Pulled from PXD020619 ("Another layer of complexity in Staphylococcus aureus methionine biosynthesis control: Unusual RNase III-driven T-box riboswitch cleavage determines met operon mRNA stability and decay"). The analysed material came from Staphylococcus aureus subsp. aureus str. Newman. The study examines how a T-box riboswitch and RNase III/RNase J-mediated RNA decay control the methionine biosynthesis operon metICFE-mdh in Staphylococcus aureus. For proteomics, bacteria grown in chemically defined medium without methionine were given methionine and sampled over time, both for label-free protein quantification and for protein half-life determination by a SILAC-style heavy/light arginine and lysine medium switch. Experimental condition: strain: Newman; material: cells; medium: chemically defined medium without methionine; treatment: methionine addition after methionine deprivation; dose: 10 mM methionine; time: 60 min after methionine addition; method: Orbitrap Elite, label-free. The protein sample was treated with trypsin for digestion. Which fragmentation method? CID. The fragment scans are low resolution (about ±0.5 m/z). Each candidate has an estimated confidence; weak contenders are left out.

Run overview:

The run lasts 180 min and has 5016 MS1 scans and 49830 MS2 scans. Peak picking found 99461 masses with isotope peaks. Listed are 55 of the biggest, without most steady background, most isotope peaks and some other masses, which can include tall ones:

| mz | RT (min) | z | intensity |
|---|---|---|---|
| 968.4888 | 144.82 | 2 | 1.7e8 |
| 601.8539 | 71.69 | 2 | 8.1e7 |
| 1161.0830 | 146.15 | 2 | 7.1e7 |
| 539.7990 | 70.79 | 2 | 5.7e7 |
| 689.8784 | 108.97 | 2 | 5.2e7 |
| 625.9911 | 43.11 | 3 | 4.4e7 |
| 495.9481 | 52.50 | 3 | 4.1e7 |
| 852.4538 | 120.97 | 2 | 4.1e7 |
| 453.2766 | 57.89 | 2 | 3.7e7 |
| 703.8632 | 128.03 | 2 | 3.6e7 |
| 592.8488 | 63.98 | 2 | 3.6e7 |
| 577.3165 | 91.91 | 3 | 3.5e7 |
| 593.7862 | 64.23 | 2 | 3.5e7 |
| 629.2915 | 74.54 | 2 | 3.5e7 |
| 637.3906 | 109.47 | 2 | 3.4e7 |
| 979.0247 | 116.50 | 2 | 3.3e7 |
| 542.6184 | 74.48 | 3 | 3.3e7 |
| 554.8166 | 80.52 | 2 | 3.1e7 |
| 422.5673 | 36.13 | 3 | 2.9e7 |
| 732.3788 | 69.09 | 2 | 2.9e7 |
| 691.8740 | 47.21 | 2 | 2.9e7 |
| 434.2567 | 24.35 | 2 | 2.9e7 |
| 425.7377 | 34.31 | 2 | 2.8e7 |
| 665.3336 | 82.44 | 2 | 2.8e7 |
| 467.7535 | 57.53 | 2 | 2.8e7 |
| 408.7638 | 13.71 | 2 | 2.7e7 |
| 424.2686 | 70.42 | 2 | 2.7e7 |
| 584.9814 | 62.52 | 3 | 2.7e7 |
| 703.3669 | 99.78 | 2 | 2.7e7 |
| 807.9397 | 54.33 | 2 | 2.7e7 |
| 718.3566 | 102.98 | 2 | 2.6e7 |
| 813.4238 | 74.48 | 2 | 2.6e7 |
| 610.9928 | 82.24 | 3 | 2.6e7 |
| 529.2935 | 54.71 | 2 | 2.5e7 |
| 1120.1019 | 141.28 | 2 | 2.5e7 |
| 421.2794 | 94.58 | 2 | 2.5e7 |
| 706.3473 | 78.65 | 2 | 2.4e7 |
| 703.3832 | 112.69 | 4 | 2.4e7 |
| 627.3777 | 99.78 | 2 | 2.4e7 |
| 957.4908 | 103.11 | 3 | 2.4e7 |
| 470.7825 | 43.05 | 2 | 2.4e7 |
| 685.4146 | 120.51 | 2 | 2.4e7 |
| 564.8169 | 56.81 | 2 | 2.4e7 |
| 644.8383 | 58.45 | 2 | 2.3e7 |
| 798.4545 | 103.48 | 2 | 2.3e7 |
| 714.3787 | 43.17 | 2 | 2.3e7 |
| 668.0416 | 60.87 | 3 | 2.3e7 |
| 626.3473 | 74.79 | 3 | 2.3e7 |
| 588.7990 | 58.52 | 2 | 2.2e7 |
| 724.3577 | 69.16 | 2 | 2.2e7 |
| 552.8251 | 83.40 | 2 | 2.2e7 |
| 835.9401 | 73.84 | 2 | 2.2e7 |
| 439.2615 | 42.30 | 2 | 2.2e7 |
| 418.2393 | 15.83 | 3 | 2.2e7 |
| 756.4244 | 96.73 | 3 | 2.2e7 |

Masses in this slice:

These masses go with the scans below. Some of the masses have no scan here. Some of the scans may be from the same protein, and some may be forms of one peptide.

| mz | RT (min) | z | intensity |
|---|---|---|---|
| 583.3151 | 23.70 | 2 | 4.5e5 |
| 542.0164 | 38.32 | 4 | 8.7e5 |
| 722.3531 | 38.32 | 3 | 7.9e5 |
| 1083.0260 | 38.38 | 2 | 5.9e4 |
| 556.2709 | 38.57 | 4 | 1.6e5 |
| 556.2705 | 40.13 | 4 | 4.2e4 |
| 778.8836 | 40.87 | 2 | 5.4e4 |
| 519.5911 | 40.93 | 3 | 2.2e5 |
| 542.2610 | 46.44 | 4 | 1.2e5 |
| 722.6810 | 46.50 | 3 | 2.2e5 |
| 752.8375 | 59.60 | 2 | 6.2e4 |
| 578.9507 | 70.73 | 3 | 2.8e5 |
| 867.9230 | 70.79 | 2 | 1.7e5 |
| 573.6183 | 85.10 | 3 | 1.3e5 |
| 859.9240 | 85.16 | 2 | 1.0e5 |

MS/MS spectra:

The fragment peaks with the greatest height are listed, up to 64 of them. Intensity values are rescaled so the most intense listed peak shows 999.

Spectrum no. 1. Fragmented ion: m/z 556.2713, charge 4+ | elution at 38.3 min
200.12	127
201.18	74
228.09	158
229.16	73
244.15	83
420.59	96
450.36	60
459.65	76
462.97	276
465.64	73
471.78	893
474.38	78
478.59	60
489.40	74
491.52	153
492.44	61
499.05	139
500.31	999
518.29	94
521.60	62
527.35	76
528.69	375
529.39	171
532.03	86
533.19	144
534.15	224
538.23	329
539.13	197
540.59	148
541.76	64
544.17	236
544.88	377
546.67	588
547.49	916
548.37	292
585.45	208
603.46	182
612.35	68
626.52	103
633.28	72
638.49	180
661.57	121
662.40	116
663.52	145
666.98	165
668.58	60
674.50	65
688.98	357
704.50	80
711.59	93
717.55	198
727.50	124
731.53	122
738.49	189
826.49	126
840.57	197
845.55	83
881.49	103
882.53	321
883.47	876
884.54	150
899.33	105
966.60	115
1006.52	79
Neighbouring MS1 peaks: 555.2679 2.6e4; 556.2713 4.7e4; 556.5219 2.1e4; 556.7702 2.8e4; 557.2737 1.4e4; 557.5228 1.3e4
Annotation: no ion series assigned
Hits: not identified

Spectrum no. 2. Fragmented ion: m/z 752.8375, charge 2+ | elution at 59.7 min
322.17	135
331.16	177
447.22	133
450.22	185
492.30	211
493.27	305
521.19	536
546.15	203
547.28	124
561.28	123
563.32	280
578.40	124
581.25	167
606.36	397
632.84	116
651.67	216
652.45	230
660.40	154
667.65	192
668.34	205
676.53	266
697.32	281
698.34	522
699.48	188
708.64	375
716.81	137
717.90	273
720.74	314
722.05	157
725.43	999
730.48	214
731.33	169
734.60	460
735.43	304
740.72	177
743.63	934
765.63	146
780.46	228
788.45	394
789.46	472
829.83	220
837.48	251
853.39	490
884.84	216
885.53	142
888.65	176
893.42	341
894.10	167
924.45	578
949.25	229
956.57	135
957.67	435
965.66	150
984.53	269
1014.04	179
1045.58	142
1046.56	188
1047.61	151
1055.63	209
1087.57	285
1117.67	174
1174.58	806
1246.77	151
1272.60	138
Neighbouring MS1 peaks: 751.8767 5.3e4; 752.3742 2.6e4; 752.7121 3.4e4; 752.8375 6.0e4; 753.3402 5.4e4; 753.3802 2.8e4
Annotation: y2 (322.17) | b2 (331.16) | y3 (450.22) | y4 (521.19) | b4-H2O (563.32) | b4 (581.25) | b5 (652.45) | y5 (668.34) | y6 (725.43) | p-H2O^2+ (743.63) | b6 (780.46) | b7 (837.48) | y7 (853.39) | y8 (924.45) | b8 (984.53) | b9 (1055.63) | y9 (1087.57) | y10 (1174.58)
Hits:
1. [Carbamidomethyl]-IC[Carbamidomethyl]SYAQGFAQM[Oxidation]R, probability 0.85
2. none of these, probability 0.15

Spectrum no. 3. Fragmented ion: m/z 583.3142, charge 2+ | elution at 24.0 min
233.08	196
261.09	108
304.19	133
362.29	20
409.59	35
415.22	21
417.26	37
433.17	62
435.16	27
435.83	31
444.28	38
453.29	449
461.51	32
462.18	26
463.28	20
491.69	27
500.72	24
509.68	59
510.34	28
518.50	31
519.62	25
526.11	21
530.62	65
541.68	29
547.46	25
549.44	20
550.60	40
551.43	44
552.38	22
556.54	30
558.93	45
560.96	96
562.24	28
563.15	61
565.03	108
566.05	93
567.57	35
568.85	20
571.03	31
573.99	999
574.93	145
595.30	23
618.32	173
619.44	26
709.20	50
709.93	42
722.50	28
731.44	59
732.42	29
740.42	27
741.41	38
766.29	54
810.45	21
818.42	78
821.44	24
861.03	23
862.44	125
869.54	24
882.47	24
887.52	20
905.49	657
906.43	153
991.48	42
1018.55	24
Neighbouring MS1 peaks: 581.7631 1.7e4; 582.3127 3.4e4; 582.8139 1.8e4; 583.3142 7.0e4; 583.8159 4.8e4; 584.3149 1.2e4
Annotation: a2 (233.08) | b2 (261.09) | y2 (304.19) | y3-H2O (415.22) | b4-H2O (417.26) | y3 (433.17) | b4 (435.16) | y7^2+ (453.29) | p-H2O^2+ (573.99) | y4 (618.32) | y4 isotope (619.44) | y5 (731.44) | y5 isotope (732.42) | y6 (818.42) | b7 (862.44) | y7-H2O (887.52) | y7 (905.49) | y7 isotope (906.43) | b8 (991.48) | y8 (1018.55)
Hits:
1. FISSIK[Carbamidomethyl]EER, probability 0.75
2. none of these, probability 0.25

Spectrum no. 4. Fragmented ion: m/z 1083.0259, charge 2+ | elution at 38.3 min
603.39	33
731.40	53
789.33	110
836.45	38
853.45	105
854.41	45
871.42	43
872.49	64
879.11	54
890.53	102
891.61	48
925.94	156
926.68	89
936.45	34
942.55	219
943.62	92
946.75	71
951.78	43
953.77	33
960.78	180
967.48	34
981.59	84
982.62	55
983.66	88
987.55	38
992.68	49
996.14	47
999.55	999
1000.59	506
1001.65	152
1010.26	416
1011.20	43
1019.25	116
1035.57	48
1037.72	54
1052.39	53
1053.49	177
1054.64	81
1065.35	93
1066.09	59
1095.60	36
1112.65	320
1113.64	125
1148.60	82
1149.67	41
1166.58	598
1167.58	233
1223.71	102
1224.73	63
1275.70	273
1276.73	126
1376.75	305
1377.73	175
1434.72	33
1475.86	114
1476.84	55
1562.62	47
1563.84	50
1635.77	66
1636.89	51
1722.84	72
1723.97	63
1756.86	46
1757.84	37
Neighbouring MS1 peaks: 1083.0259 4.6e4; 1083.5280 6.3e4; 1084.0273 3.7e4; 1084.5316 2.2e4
Annotation: y5 (603.39) | y7 (731.40) | b8 (789.33) | b9-H2O (872.49) | b9 (890.53) | b9 isotope (891.61) | y18^2+ (925.94) | y9 (942.55) | y9 isotope (943.62) | b19^2+ (960.78) | y10-H2O (981.59) | y19^2+ (983.66) | y10 (999.55) | y10 isotope (1000.59) | b20^2+ (1010.26) | b10-H2O (1035.57) | b10 (1053.49) | b10 isotope (1054.64) | y11-NH3 (1095.60) | y11 (1112.65) | y11 isotope (1113.64) | b11-H2O (1148.60) | b11 (1166.58) | b11 isotope (1167.58) | b12 (1223.71) | b12 isotope (1224.73) | y12 (1275.70) | y12 isotope (1276.73) | y13 (1376.75) | y13 isotope (1377.73) | b14 (1434.72) | y14 (1475.86) | y14 isotope (1476.84) | y15 (1635.77) | y15 isotope (1636.89) | y16 (1722.84) | y16 isotope (1723.97) | b18 (1756.86) | b18 isotope (1757.84)
Hits:
1. AKDGASC[Carbamidomethyl]VTYIGPNGAGHYVK, probability 0.99

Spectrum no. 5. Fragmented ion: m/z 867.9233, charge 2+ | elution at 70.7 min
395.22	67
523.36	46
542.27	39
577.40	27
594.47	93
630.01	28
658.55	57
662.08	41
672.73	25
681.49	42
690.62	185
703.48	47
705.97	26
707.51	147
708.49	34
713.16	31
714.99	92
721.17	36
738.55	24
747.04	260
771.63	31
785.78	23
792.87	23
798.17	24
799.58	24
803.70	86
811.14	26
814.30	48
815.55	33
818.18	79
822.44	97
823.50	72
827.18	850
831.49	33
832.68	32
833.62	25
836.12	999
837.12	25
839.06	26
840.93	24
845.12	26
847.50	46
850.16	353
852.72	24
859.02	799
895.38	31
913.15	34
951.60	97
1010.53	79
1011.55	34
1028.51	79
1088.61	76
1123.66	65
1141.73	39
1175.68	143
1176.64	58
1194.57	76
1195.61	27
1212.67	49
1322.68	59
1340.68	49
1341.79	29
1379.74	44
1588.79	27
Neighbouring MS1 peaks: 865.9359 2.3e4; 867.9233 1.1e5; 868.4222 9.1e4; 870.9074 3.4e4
Annotation: y4 (523.36) | b5-H2O (542.27) | y5-NH3 (577.40) | y5 (594.47) | y12^2+ (690.62) | y6 (707.51) | y6 isotope (708.49) | y13^2+ (747.04) | y14^2+ (803.70) | y7 (822.44) | p-H2O^2+ (859.02) | b8-H2O (895.38) | y8 (951.60) | b9-H2O (1010.53) | b9-H2O isotope (1011.55) | b9 (1028.51) | y9 (1088.61) | b10-H2O (1123.66) | b10 (1141.73) | y10 (1175.68) | y10 isotope (1176.64) | b11-H2O (1194.57) | b11-H2O isotope (1195.61) | b11 (1212.67) | b12 (1340.68) | b12 isotope (1341.79) | y12 (1379.74)
Hits:
1. ELLGM[Oxidation]SHEDIAQTFK, probability 0.99

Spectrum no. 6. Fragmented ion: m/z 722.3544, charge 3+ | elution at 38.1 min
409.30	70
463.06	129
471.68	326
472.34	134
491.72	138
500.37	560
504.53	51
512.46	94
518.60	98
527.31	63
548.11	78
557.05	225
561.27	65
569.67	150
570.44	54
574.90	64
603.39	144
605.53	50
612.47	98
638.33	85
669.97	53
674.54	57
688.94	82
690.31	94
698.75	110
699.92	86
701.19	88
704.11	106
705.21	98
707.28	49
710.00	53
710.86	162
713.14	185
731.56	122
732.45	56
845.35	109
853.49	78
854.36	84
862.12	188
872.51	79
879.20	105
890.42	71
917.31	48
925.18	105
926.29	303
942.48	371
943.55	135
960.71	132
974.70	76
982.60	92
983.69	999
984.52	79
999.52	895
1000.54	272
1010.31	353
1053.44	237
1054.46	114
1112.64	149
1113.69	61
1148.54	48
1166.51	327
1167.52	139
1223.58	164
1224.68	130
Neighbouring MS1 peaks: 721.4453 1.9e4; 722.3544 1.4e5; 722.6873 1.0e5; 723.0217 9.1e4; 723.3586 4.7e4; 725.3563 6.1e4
The same neutral mass as scan 4, in a different charge state and at about the same time. The peaks in common include that scan's b12, b19^2+, b20^2+, y9, y10, y11, y18^2+ and y19^2+.
Annotation: y3 (409.30) | y9^2+ (471.68) | y10^2+ (500.37) | b10^2+ (527.31) | y11^2+ (557.05) | y5 or b12-H2O^2+ (603.39) | b12^2+ (612.47) | y12^2+ (638.33) | y13^2+ (688.94) | b7 (690.31) | y20^3+ (698.75) | y8 (845.35) | y16^2+ (862.12) | b18^2+ (879.20) | b9 (890.42) | y18^2+ (926.29) | y9 (942.48) | y9 isotope (943.55) | b19^2+ (960.71) | y19^2+ (983.69) | y10 (999.52) | y10 isotope (1000.54) | b20^2+ (1010.31) | b10 (1053.44) | b10 isotope (1054.46) | y11 (1112.64) | y11 isotope (1113.69) | b11-H2O (1148.54) | b11 (1166.51) | b11 isotope (1167.52) | b12 (1223.58) | b12 isotope (1224.68)
Hits:
1. AKDGASC[Carbamidomethyl]VTYIGPNGAGHYVK, probability 0.99

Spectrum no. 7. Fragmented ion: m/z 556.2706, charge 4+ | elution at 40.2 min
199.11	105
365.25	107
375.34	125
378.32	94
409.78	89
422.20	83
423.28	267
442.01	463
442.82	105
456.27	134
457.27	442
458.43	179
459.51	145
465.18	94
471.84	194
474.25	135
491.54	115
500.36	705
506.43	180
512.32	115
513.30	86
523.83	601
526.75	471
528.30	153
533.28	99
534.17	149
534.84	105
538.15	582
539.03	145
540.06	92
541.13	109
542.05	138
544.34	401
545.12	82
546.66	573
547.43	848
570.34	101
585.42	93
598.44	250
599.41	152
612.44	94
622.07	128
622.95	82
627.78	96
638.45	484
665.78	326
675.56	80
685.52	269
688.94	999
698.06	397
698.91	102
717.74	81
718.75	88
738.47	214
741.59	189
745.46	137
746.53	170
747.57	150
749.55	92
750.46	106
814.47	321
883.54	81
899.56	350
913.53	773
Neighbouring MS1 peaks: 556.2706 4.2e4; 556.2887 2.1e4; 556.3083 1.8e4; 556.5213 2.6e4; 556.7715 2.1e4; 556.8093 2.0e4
Annotation: b9^2+ (474.25) | y10^2+ or b5 (500.36) | y4-H2O (528.30) | b11^2+ (612.44) | y12^2+ (638.45) | y13^2+ (688.94) | y14^2+ (738.47) | b14^2+ (746.53)
Hits:
1. [Carbamidomethyl]-AKDGASC[Carbamidomethyl]VTYIGPNGAGHYVK, probability 0.40
2. AK[Carbamidomethyl]DGASC[Carbamidomethyl]VTYIGPNGAGHYVK, probability 0.10
3. AKD[Carbamidomethyl]GASC[Carbamidomethyl]VTYIGPNGAGHYVK, probability 0.05
4. none of these, probability 0.45
The fragments leave the site open.

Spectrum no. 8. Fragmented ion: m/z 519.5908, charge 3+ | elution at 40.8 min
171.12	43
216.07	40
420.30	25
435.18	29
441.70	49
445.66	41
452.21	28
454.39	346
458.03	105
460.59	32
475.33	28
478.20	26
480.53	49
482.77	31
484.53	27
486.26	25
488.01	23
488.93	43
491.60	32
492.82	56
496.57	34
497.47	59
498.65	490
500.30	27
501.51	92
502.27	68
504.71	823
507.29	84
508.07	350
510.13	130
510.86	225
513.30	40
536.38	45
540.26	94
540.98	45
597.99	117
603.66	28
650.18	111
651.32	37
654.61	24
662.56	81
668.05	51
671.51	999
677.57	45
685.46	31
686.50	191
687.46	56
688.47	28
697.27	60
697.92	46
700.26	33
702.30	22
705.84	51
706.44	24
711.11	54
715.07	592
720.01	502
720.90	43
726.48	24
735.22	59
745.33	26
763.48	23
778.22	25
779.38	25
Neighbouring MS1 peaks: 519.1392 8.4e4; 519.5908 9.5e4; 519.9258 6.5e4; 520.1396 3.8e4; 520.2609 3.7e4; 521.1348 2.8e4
Annotation: b2 (216.07) | y7^2+ (454.39) | b4 (478.20) | a5 (507.29) | y4 (536.38) | y9^2+ (540.26) | y10^2+ (597.99) | b6 (650.18) | y11-H2O^2+ (662.56) | y11^2+ (671.51) | y12^2+ (715.07) | b7 (778.22) | y6 (779.38)
Hits:
1. [Carbamidomethyl]-ASFDGDKKDFLEK, probability 0.80
2. none of these, probability 0.20

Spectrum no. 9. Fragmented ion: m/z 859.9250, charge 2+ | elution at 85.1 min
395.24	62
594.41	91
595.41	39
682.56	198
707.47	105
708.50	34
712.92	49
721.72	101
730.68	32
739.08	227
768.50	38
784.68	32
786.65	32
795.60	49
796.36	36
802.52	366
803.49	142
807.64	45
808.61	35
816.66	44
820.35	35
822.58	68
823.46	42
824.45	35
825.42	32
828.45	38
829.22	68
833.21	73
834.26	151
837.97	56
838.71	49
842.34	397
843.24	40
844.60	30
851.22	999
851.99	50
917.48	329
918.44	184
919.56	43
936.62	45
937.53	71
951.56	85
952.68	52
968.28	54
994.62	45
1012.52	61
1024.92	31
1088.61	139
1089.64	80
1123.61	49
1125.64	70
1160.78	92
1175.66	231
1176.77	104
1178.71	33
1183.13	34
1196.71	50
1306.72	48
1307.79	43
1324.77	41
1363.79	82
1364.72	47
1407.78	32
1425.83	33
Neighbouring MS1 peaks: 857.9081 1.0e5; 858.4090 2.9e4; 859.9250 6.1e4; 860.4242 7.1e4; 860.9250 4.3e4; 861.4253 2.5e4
Relative to scan 5, the neutral mass is about 16.00 Da lighter. Recurring here: scan 5's y5, y6, y7, y8, y9 and y10. Moved by the same mass: scan 5's b9 to 1012.52, b10 to 1125.64, b11 to 1196.71, b12 to 1324.77, y12 to 1363.79.
Annotation: y5 (594.41) | y5 isotope (595.41) | y12^2+ (682.56) | y6 (707.47) | y6 isotope (708.50) | y13^2+ (739.08) | b7 (768.50) | y14^2+ (795.60) | y7 (822.58) | y7 isotope (823.46) | p-H2O^2+ (851.22) | y8 (951.56) | y8 isotope (952.68) | b9-H2O (994.62) | b9 (1012.52) | y9 (1088.61) | y9 isotope (1089.64) | b10 (1125.64) | y10 (1175.66) | y10 isotope (1176.77) | b11-H2O (1178.71) | b11 (1196.71) | b12 (1324.77) | y12 (1363.79) | y12 isotope (1364.72) | b13-H2O (1407.78) | b13 (1425.83)
Hits:
1. ELLGMSHEDIAQTFK, probability 0.99

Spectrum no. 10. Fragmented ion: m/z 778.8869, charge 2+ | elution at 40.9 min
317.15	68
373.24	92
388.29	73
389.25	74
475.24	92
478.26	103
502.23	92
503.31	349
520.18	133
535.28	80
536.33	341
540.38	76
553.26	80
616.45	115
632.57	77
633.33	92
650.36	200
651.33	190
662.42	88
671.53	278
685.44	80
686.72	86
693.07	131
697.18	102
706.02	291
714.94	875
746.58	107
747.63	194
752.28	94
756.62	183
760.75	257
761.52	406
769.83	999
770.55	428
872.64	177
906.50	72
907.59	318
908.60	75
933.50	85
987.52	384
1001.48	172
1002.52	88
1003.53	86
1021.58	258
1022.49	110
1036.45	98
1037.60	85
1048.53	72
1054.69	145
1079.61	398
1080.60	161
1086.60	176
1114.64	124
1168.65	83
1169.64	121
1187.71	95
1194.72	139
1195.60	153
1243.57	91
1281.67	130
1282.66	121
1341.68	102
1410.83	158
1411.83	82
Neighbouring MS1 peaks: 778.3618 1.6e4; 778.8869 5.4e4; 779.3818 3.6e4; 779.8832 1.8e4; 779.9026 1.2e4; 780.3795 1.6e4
Annotation: y3 (389.25) | b4 (478.26) | b5 (535.28) | y4 (536.33) | y9^2+ (540.38) | b11-H2O^2+ (632.57) | b6 (650.36) | y11^2+ (671.53) | b12^2+ or y12-H2O^2+ (706.02) | y12^2+ (714.94) | p-H2O^2+ (769.83) | b8 (906.50) | y7 (907.59) | y7 isotope (908.60) | b9 (1021.58) | b9 isotope (1022.49) | y9 (1079.61) | y9 isotope (1080.60) | b10 (1168.65) | y10 (1194.72) | b11 (1281.67) | b11 isotope (1282.66) | y11 (1341.68) | b12 (1410.83) | b12 isotope (1411.83)
Hits:
1. [Carbamidomethyl]-ASFDGDKKDFLEK, probability 0.85
2. none of these, probability 0.15

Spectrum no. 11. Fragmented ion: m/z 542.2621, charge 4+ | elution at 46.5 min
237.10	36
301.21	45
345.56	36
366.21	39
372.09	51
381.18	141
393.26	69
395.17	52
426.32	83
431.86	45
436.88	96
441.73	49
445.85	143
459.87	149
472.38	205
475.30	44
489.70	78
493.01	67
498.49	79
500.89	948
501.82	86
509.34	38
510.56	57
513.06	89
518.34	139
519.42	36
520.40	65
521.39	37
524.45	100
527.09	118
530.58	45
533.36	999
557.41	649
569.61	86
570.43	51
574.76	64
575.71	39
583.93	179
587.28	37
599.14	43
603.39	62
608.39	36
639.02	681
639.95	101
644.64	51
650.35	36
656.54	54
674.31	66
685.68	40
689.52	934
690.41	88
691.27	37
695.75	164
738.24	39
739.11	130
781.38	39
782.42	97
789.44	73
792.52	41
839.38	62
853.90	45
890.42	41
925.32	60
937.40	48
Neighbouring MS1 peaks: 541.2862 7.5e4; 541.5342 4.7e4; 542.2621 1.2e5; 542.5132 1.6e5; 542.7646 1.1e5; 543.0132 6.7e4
Against scan 6, the neutral mass is about 0.98 Da heavier. Shared peaks include scan 6's b9, b10^2+ and y11^2+.
Annotation: y12^3+ or b5-NH3 (426.32) | b9^2+ (445.85) | y9^2+ (472.38) | y10^2+ (500.89) | b10-H2O^2+ (518.34) | b10^2+ (527.09) | y11^2+ (557.41) | b11^2+ (583.93) | y12^2+ (639.02) | y6 (674.31) | y13^2+ (689.52) | y14^2+ (739.11) | b16^2+ (782.42) | b8 (789.44) | b9 (890.42)
Hits:
1. AKDGASC[Carbamidomethyl]VTYIGPN[Deamidated]GAGHYVK, probability 0.95

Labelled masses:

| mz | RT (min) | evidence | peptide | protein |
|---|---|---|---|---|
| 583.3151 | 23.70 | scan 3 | FISSIK[Carbamidomethyl]EER (uncertain) | gnd, if the peptide is right |
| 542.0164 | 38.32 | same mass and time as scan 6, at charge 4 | AKDGASC[Carbamidomethyl]VTYIGPNGAGHYVK | gnd |
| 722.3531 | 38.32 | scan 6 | AKDGASC[Carbamidomethyl]VTYIGPNGAGHYVK | gnd |
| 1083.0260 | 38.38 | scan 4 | AKDGASC[Carbamidomethyl]VTYIGPNGAGHYVK | gnd |
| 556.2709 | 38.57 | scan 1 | unassigned | - |
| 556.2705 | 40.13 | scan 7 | [Carbamidomethyl]-AKDGASC[Carbamidomethyl]VTYIGPNGAGHYVK (only a guess) | gnd, if the peptide is right |
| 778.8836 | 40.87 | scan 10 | [Carbamidomethyl]-ASFDGDKKDFLEK | gnd |
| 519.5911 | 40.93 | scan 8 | [Carbamidomethyl]-ASFDGDKKDFLEK (uncertain) | gnd, if the peptide is right |
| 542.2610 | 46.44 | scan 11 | AKDGASC[Carbamidomethyl]VTYIGPN[Deamidated]GAGHYVK | gnd |
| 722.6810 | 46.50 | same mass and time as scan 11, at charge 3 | AKDGASC[Carbamidomethyl]VTYIGPN[Deamidated]GAGHYVK | gnd |
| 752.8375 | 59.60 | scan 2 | [Carbamidomethyl]-IC[Carbamidomethyl]SYAQGFAQM[Oxidation]R | gnd |
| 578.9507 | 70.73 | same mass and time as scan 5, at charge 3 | ELLGM[Oxidation]SHEDIAQTFK | gnd |
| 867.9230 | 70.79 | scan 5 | ELLGM[Oxidation]SHEDIAQTFK | gnd |
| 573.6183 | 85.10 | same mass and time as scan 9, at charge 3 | ELLGMSHEDIAQTFK | gnd |
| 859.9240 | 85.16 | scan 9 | ELLGMSHEDIAQTFK | gnd |

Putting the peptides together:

- Scans 2, 4, 5, 6, 9, 10 and 11: 4 peptides of 6-phosphogluconate dehydrogenase, decarboxylating (gnd, P63334). These scans cover residues 162-182, 205-219, 307-319 and 329-340 of its 468 residues. Scans 3, 7 and 8 may belong here too.